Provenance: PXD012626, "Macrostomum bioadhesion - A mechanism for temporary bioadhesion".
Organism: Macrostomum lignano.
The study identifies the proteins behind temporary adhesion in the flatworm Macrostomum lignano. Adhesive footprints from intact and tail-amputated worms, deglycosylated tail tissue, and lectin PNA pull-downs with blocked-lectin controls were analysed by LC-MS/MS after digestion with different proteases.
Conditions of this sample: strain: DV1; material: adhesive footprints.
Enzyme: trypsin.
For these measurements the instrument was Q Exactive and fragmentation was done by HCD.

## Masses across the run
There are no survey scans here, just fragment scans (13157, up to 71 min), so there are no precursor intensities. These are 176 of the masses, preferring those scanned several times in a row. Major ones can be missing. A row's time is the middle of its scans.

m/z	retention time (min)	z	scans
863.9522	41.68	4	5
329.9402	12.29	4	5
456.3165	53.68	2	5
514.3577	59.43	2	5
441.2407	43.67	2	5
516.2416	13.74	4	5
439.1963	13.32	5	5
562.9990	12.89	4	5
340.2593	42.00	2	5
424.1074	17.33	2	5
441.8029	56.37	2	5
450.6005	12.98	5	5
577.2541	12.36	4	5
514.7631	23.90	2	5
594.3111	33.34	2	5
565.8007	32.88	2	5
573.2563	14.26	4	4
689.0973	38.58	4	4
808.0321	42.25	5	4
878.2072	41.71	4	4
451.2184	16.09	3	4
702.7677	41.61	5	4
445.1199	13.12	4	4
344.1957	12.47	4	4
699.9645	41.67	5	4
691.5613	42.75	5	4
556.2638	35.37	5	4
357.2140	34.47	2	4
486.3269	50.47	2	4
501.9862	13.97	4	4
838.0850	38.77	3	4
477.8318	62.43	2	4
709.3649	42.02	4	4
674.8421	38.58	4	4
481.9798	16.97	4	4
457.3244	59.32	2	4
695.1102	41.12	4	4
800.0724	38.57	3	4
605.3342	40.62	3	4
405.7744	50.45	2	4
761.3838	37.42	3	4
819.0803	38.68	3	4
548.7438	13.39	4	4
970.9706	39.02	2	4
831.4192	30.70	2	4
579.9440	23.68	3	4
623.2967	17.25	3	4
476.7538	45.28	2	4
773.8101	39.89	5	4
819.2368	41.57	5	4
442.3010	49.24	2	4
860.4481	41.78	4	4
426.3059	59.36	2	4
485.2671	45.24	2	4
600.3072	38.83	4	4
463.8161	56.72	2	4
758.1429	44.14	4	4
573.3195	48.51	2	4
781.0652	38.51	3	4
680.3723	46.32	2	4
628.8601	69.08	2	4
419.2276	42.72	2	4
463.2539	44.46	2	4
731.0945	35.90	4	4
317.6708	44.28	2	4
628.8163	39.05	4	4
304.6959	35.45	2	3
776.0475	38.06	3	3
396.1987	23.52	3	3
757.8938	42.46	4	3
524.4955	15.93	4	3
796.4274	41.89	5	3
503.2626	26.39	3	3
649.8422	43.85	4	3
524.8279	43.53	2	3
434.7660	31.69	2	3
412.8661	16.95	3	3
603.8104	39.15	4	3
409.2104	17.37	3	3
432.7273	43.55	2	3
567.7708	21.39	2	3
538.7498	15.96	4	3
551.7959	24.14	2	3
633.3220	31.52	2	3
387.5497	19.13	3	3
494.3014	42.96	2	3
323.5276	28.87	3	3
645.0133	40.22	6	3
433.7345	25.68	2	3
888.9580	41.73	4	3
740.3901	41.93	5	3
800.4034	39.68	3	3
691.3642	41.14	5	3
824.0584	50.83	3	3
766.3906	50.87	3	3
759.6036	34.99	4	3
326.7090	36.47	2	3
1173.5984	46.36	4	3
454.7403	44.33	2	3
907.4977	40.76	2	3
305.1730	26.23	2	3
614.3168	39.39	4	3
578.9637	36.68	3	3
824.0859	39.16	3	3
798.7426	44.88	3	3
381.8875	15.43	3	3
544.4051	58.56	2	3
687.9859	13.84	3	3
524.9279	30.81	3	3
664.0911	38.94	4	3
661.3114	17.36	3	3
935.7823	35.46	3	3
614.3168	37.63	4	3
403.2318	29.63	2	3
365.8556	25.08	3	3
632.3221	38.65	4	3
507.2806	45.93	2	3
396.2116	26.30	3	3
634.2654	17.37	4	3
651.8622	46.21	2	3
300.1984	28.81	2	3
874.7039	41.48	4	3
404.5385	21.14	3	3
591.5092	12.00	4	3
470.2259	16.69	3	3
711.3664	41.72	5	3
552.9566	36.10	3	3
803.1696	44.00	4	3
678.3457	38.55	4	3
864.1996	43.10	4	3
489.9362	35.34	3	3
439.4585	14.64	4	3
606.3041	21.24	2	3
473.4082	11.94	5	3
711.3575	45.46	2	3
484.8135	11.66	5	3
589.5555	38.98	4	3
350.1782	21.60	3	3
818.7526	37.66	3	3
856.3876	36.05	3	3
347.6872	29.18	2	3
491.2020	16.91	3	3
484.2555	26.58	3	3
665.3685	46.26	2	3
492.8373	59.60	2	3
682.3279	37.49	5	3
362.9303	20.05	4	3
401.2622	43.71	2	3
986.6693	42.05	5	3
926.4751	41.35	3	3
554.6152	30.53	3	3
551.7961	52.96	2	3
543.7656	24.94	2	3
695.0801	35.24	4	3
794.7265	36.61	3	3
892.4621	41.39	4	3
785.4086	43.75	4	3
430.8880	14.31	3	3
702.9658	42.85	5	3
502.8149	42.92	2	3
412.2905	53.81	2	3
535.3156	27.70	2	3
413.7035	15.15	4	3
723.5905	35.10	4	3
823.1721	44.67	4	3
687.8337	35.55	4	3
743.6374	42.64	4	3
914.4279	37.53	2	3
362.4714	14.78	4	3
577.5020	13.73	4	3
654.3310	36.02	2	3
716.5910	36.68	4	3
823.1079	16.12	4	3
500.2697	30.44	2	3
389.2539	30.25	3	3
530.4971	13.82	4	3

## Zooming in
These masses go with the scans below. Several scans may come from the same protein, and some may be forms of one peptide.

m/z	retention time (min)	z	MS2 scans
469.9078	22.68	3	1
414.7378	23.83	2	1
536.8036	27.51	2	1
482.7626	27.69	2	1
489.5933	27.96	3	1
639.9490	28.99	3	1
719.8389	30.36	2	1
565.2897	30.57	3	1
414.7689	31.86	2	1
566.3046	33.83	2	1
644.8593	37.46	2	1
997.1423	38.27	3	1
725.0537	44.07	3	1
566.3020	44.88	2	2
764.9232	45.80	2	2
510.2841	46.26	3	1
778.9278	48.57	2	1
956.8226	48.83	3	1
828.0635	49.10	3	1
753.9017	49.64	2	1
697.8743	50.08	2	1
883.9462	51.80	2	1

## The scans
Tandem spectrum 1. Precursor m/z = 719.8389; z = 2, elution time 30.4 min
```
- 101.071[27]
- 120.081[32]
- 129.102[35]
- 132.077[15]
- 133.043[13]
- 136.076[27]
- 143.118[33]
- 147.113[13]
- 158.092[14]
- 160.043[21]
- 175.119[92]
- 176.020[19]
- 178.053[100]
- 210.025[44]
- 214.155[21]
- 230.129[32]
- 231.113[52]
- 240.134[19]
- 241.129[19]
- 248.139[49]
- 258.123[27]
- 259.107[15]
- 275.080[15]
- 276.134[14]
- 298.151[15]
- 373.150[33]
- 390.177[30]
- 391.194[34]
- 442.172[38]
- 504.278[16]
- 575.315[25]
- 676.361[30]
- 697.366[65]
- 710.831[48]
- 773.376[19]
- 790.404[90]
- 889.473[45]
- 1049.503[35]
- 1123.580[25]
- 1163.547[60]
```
Peptide matches:
* QFNC(cam)VNTALSER | 99%
What each peak is: 101.071 a1, 120.081 immonium F, 133.043 immonium C(cam), 158.092 y1-NH3, 175.119 y1, 248.139 a2, 258.123 b2-H2O, 259.107 b2-NH3, 275.080 int NC(cam), 276.134 b2, 373.150 b3-NH3, 390.177 b3, 391.194 y3, 504.278 y4, 575.315 y5, 676.361 y6, 710.831 precursor-H2O++, 773.376 y7-NH3, 790.404 y7, 889.473 y8, 1049.503 y9, 1163.547 y10

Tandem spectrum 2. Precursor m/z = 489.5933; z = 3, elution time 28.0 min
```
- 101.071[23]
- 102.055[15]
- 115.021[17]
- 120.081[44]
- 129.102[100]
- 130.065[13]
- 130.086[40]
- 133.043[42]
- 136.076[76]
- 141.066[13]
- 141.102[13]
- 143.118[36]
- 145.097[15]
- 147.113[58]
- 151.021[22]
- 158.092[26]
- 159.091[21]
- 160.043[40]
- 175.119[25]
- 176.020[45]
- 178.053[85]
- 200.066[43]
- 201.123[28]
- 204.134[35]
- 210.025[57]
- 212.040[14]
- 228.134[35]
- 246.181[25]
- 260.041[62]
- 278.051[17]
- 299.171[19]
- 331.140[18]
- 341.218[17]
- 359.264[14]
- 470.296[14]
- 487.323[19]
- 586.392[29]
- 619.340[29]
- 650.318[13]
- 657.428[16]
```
Peptide matches:
* YKGSVDC(cam)AVQIVK | 99%
What each peak is: 101.071 immonium Q, 129.102 y1-H2O, 130.086 y1-NH3, 133.043 immonium C(cam), 136.076 immonium Y, 147.113 y1, 246.181 y2, 299.171 int AVQ, 341.218 int VQI, 359.264 y3, 470.296 y4-NH3, 487.323 y4, 586.392 y5, 650.318 b6, 657.428 y6

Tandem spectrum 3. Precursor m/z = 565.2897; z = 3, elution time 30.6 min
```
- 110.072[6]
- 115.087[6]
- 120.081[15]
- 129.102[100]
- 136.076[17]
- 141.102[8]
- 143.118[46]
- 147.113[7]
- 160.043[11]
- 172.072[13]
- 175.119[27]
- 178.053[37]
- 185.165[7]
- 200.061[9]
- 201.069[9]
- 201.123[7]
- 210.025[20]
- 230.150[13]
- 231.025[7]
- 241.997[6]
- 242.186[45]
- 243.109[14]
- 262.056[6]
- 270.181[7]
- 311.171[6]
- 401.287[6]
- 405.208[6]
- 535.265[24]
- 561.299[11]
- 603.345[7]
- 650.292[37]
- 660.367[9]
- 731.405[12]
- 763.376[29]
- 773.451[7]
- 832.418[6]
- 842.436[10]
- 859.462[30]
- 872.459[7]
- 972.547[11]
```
Peptide matches:
* (cam)-LDKPYTGVIDC(cam)TVR | 25%
* LDK(cam)PYTGVIDC(cam)TVR | 5%
* other | 70%
These differ only in where the modification sits.
What each peak is (best match): 136.076 immonium Y, 143.118 a1, 175.119 y1, 270.181 int GVI, 535.265 y4, 650.292 y5, 763.376 y6, 832.418 b7

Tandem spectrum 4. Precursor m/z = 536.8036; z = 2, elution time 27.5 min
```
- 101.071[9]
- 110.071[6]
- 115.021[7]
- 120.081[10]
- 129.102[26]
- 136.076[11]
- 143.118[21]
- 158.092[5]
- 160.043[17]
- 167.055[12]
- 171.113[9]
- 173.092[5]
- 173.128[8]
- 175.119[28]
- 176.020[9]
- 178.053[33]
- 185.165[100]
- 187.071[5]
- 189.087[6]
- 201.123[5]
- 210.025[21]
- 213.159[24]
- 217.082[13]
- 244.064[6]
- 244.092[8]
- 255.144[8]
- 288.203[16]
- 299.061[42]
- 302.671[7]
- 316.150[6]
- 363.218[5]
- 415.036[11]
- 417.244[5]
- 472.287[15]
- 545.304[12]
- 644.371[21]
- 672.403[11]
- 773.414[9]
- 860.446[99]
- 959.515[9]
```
Peptide matches:
* LVSEVQEIR | 99%
What each peak is: 101.071 immonium Q, 158.092 y1-NH3, 175.119 y1, 185.165 a2, 189.087 int SE-CO, 213.159 b2, 217.082 int SE, 288.203 y2, 316.150 int VSE, 417.244 y3, 545.304 y4, 644.371 y5, 773.414 y6, 860.446 y7, 959.515 y8

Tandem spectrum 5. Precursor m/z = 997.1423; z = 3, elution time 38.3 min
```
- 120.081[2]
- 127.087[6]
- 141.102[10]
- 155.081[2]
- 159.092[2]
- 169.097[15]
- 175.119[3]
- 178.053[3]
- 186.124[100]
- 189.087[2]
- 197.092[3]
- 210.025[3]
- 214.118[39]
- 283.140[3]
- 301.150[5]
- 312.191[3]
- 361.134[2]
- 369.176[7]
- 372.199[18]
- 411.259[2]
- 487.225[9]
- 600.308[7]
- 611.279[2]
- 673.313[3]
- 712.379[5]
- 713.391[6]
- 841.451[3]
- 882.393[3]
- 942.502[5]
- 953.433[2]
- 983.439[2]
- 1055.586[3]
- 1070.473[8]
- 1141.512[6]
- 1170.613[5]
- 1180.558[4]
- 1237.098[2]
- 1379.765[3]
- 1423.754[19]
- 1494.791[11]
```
Peptide matches: no peptide assigned

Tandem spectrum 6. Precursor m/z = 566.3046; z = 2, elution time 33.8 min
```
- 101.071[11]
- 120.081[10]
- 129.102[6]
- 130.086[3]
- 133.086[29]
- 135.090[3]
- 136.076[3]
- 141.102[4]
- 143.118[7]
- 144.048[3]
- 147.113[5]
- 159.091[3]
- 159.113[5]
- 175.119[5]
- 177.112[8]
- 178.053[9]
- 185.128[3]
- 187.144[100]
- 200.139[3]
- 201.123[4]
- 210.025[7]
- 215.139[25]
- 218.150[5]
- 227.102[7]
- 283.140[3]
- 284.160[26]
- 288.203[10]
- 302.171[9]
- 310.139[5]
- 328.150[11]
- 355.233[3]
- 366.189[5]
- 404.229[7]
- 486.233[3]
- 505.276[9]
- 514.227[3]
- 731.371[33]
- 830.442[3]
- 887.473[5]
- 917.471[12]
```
Peptide matches:
* TLSVPETWAK | 99%
What each peak is: 129.102 y1-H2O, 130.086 y1-NH3, 147.113 y1, 159.091 immonium W, 187.144 a2, 200.139 y2-H2O, 201.123 y2-NH3, 215.139 b2, 218.150 y2, 227.102 int PE, 284.160 b3-H2O, 302.171 b3, 310.139 int PET-H2O, 328.150 int PET, 366.189 y6++, 404.229 y3, 505.276 y4, 514.227 int PETW, 731.371 y6, 830.442 y7, 917.471 y8

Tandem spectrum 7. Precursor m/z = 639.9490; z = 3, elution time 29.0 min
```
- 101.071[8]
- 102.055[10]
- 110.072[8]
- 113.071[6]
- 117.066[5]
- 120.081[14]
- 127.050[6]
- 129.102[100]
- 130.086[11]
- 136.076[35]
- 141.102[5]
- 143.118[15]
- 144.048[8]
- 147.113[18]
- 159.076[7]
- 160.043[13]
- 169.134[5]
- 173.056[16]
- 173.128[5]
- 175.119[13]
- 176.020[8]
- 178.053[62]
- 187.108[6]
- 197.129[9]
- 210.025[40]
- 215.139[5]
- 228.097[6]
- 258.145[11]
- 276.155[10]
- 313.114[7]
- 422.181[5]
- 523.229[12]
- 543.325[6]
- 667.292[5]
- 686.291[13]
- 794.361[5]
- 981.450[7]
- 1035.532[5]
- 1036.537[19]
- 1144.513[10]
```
Peptide matches: unknown

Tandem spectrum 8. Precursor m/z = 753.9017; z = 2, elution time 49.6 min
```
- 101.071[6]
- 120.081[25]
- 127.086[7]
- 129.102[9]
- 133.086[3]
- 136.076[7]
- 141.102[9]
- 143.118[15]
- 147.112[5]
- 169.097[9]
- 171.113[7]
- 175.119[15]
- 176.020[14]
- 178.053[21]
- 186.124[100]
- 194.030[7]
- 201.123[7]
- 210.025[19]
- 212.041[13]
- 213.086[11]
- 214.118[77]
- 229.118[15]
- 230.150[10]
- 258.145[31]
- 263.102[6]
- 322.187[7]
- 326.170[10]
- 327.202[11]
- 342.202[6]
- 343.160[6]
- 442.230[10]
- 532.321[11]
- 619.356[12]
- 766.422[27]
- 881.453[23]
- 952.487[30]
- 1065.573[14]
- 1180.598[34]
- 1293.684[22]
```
Peptide matches:
* NVIDLADFSPIFR | 99%
What each peak is: 120.081 immonium F, 175.119 y1, 186.124 a2, 201.123 int ID-CO, 214.118 b2, 229.118 int ID, 263.102 int DF, 322.187 y2, 327.202 b3, 342.202 int IDL, 442.230 b4, 532.321 y4, 619.356 y5, 766.422 y6, 881.453 y7, 952.487 y8, 1065.573 y9, 1180.598 y10, 1293.684 y11

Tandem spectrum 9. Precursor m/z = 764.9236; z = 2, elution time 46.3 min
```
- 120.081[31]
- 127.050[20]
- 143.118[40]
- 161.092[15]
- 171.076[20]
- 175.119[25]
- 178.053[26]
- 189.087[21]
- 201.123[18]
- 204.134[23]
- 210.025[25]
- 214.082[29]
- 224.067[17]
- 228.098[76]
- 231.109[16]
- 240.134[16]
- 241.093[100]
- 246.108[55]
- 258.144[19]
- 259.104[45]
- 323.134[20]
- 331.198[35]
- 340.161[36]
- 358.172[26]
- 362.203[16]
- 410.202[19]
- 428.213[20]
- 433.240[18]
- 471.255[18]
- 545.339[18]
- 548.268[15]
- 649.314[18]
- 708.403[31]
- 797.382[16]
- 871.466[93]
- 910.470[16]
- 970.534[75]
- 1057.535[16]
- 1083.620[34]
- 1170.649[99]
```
Peptide matches:
* TSGISLVYYAVLSR | 99%
What each peak is: 161.092 a2, 171.076 b2-H2O, 175.119 y1, 189.087 b2, 201.123 int IS, 228.098 b3-H2O, 240.134 int SGI-H2O, 246.108 b3, 258.144 int SGI, 428.213 b5-H2O, 545.339 y5, 708.403 y6, 871.466 y7, 970.534 y8, 1083.620 y9, 1170.649 y10

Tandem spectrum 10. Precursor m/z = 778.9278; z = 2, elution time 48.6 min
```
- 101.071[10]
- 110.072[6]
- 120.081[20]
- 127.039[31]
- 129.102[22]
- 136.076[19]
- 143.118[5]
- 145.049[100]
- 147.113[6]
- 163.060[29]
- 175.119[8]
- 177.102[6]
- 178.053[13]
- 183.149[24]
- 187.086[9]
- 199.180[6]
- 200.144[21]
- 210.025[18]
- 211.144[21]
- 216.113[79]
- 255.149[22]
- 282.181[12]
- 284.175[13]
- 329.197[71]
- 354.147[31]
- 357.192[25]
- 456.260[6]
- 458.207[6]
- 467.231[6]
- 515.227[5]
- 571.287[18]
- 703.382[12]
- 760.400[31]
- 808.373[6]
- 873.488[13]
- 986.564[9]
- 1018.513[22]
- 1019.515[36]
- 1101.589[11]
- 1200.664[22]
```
Peptide matches:
* (cam)-WIVDLLGPSC(cam)LVK | 70%
* other | 30%
What each peak is: 129.102 y1-H2O, 147.113 y1, 216.113 a1, 329.197 a2, 357.192 b2, 456.260 b3, 458.207 int PSC(cam)L, 571.287 b4, 703.382 y6, 760.400 y7, 873.488 y8, 986.564 y9, 1101.589 y10, 1200.664 y11

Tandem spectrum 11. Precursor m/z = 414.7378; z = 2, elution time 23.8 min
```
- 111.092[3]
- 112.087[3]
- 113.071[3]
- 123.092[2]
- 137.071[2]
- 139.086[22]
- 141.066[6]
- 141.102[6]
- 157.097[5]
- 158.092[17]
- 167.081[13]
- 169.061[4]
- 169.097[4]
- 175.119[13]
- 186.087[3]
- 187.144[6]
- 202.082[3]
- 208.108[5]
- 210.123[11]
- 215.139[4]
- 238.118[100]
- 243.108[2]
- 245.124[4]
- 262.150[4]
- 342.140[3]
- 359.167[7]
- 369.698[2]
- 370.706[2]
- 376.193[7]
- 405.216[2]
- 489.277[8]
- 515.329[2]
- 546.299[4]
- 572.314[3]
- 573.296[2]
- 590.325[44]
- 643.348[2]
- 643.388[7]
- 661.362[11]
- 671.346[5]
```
Peptide matches:
* (cam)-GAGANILR | 35%
* other | 65%
What each peak is: 112.087 immonium R-NH3, 158.092 a2, 175.119 y1, 186.087 b2, 243.108 b3, 515.329 y4, 643.388 y6

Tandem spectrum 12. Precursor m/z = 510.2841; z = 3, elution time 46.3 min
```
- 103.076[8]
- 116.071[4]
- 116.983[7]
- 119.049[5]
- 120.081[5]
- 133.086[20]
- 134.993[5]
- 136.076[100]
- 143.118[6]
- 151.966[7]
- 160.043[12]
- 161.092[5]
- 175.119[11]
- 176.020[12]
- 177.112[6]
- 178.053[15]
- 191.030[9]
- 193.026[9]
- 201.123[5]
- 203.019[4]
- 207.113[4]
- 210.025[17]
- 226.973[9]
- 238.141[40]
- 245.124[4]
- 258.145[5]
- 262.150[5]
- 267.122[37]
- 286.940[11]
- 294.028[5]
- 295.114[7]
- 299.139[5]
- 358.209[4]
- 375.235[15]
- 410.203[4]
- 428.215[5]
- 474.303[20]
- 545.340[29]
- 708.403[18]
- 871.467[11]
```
Same neutral mass as scan 9, in a different charge state and at about the same time. Shared peaks include scan 9's y1, y5, y6 and y7.
Peptide matches:
* TSGISLVYYAVLSR | 99%
What each peak is: 136.076 immonium Y, 161.092 a2, 175.119 y1, 201.123 int IS, 245.124 y2-NH3, 258.145 int SGI, 262.150 y2, 358.209 y3-NH3, 375.235 y3, 428.215 b5-H2O, 474.303 y4, 545.340 y5, 708.403 y6, 871.467 y7

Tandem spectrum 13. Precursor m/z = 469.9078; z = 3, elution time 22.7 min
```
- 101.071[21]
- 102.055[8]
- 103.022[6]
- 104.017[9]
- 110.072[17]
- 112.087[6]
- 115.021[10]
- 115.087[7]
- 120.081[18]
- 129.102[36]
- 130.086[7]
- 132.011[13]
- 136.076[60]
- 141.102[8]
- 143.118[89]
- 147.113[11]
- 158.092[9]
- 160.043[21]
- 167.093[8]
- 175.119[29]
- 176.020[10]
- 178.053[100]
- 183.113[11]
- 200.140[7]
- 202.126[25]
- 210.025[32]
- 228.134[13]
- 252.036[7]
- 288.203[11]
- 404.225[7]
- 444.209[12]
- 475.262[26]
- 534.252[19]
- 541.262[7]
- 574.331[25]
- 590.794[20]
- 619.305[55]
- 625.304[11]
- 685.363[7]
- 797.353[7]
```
Peptide matches:
* DKEAPYQVAQTR selected as M+2 | 99%
What each peak is: 101.071 immonium Q, 102.055 immonium E, 112.087 immonium R-NH3, 136.076 immonium Y, 158.092 y1-NH3, 175.119 y1, 404.225 y3, 444.209 b4, 475.262 y4, 541.262 b5, 574.331 y5, 685.363 y6-NH3

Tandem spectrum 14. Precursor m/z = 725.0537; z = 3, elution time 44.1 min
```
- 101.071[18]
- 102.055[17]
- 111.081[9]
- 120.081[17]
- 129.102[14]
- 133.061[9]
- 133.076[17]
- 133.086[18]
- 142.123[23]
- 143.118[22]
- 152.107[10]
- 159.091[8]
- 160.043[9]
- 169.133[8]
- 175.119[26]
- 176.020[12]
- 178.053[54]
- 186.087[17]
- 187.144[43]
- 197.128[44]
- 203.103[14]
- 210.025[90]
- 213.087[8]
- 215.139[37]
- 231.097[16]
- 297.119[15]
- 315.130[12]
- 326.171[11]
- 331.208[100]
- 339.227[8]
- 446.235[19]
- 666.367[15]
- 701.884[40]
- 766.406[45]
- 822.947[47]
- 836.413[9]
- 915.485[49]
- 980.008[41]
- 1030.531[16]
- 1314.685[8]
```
Peptide matches:
* LTEGQLEAFLRPC(cam)IVN(deam)GVR | 99%
What each peak is: 101.071 immonium Q, 102.055 immonium E, 120.081 immonium F, 175.119 y1, 186.087 int GQ, 187.144 a2, 197.128 b2-H2O, 203.103 int TE-CO, 213.087 int TE-H2O, 215.139 b2, 231.097 int TE, 297.119 int EGQ-H2O, 315.130 int EGQ, 326.171 b3-H2O, 331.208 y3, 446.235 y4, 666.367 y11++, 701.884 y12++, 766.406 y13++, 822.947 y14++, 980.008 y17++, 1030.531 y18++

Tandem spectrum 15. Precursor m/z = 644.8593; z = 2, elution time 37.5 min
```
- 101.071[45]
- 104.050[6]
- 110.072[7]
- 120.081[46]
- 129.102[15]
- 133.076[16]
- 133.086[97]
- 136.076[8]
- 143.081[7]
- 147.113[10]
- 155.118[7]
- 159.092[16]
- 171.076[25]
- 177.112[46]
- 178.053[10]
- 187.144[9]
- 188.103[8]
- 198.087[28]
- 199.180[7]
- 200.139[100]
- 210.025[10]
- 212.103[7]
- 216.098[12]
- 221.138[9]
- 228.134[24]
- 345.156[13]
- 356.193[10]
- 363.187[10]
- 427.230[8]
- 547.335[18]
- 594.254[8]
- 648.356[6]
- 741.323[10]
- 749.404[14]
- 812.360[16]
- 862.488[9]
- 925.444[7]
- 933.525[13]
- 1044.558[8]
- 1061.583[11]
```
Peptide matches:
* (cam)-GLQALTTALSEK | 60%
* other | 40%
What each peak is: 101.071 immonium Q, 129.102 y1-H2O, 147.113 y1, 200.139 a2, 228.134 b2, 356.193 b3, 363.187 y3, 427.230 b4, 648.356 y6, 749.404 y7, 862.488 y8, 933.525 y9, 1044.558 y10-NH3, 1061.583 y10

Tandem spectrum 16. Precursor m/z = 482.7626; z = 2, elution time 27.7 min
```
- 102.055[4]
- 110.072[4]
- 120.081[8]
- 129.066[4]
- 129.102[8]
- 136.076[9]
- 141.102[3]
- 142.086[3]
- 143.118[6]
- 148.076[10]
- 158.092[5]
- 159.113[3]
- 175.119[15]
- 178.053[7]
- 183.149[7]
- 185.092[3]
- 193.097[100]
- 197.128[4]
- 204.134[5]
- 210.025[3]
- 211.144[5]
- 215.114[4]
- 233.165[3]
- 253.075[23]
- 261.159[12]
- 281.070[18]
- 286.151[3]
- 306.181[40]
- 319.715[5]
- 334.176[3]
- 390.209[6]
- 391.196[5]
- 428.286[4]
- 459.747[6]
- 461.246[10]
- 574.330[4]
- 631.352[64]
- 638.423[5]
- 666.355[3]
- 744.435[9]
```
Peptide matches:
* SPLYIASGR selected as M+1 | 55%
* other | 45%
What each peak is: 136.076 immonium Y, 158.092 y1-NH3, 175.119 y1, 185.092 b2, 215.114 y2-NH3, 390.209 y4, 574.330 b5, 666.355 y6

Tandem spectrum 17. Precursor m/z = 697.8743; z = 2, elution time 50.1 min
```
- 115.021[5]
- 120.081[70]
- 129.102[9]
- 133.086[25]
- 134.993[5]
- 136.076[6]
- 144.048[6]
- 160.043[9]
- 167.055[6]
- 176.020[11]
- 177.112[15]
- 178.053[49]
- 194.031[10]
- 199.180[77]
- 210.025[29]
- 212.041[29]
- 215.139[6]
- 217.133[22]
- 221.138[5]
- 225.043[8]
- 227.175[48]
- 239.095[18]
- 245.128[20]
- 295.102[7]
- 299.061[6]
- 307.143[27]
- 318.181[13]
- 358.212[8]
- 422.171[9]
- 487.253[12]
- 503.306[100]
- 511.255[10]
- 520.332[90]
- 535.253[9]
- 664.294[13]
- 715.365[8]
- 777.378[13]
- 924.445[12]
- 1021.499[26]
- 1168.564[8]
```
Peptide matches:
* LIFPFLEIDC(cam)K | 99%
What each peak is: 120.081 immonium F, 129.102 y1-H2O, 199.180 a2, 227.175 b2, 307.143 y2, 358.212 int IFP, 422.171 y3, 487.253 int PFLE, 511.255 y8++, 535.253 y4, 664.294 y5, 715.365 int PFLEID, 777.378 y6, 924.445 y7, 1021.499 y8, 1168.564 y9

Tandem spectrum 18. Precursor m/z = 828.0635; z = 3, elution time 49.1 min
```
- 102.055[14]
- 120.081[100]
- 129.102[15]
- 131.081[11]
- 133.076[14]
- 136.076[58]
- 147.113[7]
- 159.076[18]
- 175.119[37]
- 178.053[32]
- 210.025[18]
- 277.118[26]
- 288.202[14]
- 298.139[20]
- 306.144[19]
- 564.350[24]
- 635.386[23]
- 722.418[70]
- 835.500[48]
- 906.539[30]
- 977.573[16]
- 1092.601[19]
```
Peptide matches:
* SAFESSPAEFSSYDAALSAYLLR | 99%
What each peak is: 102.055 immonium E, 120.081 immonium F, 131.081 a2, 136.076 immonium Y, 159.076 b2, 175.119 y1, 277.118 int FE, 288.202 y2, 298.139 int PAE, 306.144 b3, 564.350 y4, 635.386 y5, 722.418 y6, 835.500 y7, 906.539 y8, 977.573 y9, 1092.601 y10

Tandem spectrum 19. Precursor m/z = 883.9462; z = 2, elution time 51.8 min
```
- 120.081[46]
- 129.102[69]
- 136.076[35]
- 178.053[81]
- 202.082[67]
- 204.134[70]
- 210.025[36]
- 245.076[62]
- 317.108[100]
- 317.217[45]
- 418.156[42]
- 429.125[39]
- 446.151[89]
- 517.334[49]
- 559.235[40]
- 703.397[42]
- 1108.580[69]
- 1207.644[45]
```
Peptide matches:
* SNDEIVYELADSILGK selected as M+1 | 99%
What each peak is: 129.102 y1-H2O, 136.076 immonium Y, 202.082 b2, 204.134 y2, 245.076 int DE, 317.108 b3, 317.217 y3, 418.156 a4, 429.125 b4-NH3, 446.151 b4, 517.334 y5, 559.235 b5, 703.397 y7, 1108.580 y10, 1207.644 y11

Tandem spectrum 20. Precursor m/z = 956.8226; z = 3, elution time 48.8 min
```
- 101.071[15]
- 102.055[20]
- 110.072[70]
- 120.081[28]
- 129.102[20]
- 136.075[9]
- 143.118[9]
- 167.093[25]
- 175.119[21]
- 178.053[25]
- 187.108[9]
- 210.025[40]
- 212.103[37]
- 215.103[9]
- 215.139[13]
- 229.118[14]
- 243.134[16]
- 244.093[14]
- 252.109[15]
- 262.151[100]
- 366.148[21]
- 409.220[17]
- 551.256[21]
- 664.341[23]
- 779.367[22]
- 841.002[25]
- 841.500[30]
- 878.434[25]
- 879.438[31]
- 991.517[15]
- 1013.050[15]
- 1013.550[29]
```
Peptide matches: not identified

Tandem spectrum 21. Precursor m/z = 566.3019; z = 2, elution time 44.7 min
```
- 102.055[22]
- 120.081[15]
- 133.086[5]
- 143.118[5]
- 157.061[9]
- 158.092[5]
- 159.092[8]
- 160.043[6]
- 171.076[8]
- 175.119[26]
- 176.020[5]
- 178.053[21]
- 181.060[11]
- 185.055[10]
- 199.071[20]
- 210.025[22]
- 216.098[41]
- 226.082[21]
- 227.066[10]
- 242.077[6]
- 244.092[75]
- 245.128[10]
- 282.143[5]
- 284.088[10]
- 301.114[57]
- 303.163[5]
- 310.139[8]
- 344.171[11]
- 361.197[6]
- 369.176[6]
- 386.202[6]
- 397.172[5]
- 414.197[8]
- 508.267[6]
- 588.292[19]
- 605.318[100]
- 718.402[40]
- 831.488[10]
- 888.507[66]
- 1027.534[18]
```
Peptide matches:
* NEGLLPFWR | 99%
What each peak is: 102.055 immonium E, 120.081 immonium F, 158.092 y1-NH3, 159.092 immonium W, 175.119 y1, 216.098 a2, 226.082 b2-H2O, 227.066 b2-NH3, 244.092 b2, 245.128 int PF, 284.088 b3-NH3, 301.114 b3, 303.163 y4++, 344.171 y2-NH3, 361.197 y2, 386.202 a4, 397.172 b4-NH3, 414.197 b4, 508.267 y3, 588.292 y4-NH3, 605.318 y4, 718.402 y5, 831.488 y6, 888.507 y7

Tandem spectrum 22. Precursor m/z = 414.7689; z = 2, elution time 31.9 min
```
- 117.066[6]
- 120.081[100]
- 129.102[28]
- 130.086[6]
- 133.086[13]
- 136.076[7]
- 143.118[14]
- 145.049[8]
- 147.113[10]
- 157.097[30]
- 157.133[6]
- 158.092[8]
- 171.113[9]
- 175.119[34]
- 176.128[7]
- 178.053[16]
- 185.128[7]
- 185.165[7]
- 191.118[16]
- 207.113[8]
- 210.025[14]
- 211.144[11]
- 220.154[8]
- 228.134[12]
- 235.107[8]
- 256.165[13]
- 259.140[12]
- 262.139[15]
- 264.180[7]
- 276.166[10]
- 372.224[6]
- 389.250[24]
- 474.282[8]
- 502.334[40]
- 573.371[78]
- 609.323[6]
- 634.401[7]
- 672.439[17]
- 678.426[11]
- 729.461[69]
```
Peptide matches:
* VGVALLTR | 99%
What each peak is: 129.102 a2, 143.118 int VA-CO, 157.097 b2, 157.133 int AL-CO, 158.092 y1-NH3, 171.113 int VA, 175.119 y1, 185.128 int AL, 228.134 int GVA, 256.165 b3, 259.140 y2-NH3, 276.166 y2, 372.224 y3-NH3, 389.250 y3, 502.334 y4, 573.371 y5, 672.439 y6, 729.461 y7

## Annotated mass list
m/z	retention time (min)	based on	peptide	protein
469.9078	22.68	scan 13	DKEAPYQVAQTR selected as M+2	Tektin (A0A1I8GGS5)
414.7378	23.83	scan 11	(cam)-GAGANILR (only a guess)	ADP/ATP translocase (A0A267FYQ0), if the peptide is right
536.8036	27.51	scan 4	LVSEVQEIR	Tektin (A0A1I8GGS5)
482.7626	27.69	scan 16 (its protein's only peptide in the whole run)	SPLYIASGR selected as M+1 (uncertain)	Uncharacterized protein (A0A267G5U5), if the peptide is right (rests on one peptide)
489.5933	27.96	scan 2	YKGSVDC(cam)AVQIVK	ADP/ATP translocase (A0A267FYQ0)
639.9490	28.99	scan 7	unknown	-
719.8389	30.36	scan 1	QFNC(cam)VNTALSER	Tektin (A0A1I8GGS5)
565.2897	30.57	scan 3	(cam)-LDKPYTGVIDC(cam)TVR (only a guess)	ADP/ATP translocase (A0A267FYQ0), if the peptide is right
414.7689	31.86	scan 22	VGVALLTR	Aminotran_1_2 domain-containing protein (A0A1I8HWI9)
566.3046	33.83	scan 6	TLSVPETWAK	Tektin (A0A1I8GGS5)
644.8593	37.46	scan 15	(cam)-GLQALTTALSEK (uncertain)	Aminotran_1_2 domain-containing protein (A0A1I8HWI9), if the peptide is right
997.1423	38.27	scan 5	unknown	-
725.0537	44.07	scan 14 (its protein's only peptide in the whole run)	LTEGQLEAFLRPC(cam)IVN(deam)GVR	Uncharacterized protein (A0A267DNS2) (rests on one peptide)
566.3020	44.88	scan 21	NEGLLPFWR	ADP/ATP translocase (A0A267FYQ0)
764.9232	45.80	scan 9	TSGISLVYYAVLSR	Aminotran_1_2 domain-containing protein (A0A1I8HWI9)
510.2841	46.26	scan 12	TSGISLVYYAVLSR	Aminotran_1_2 domain-containing protein (A0A1I8HWI9)
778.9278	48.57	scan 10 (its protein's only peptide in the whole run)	(cam)-WIVDLLGPSC(cam)LVK (uncertain)	Uncharacterized protein (A0A267G5U5), if the peptide is right (rests on one peptide)
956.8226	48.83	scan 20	unknown	-
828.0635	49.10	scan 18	SAFESSPAEFSSYDAALSAYLLR	Aminotran_1_2 domain-containing protein (A0A1I8HWI9)
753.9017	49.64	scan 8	NVIDLADFSPIFR	ULP_PROTEASE domain-containing protein (A0A1I8GYQ2)
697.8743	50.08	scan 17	LIFPFLEIDC(cam)K	isocitrate dehydrogenase (NADP(+)) (A0A1I8IEN0)
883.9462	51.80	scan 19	SNDEIVYELADSILGK selected as M+1	ULP_PROTEASE domain-containing protein (A0A1I8GYQ2)

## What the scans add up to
- Scans 1, 4, 6 and 13: 4 peptides of Tektin (A0A1I8GGS5). These scans cover residues 452-461, 498-509, 547-558 and 579-587 of its 647 residues.
- Scans 2 and 21: 2 peptides of ADP/ATP translocase (BOX15_Mlig015634g1, A0A267FYQ0). These scans cover residues 70-78 and 254-266 of its 312 residues. Scans 3 and 11 may belong here too.
- Scans 8 and 19: 2 peptides of ULP_PROTEASE domain-containing protein (A0A1I8GYQ2). These scans cover residues 3679-3691 and 4120-4135 of its 4425 residues.
- Scans 9, 12, 18 and 22: 3 peptides of Aminotran_1_2 domain-containing protein (A0A1I8HWI9). These scans cover residues 543-550, 1004-1017 and 1625-1647 of its 1993 residues. Scan 15 may belong here too.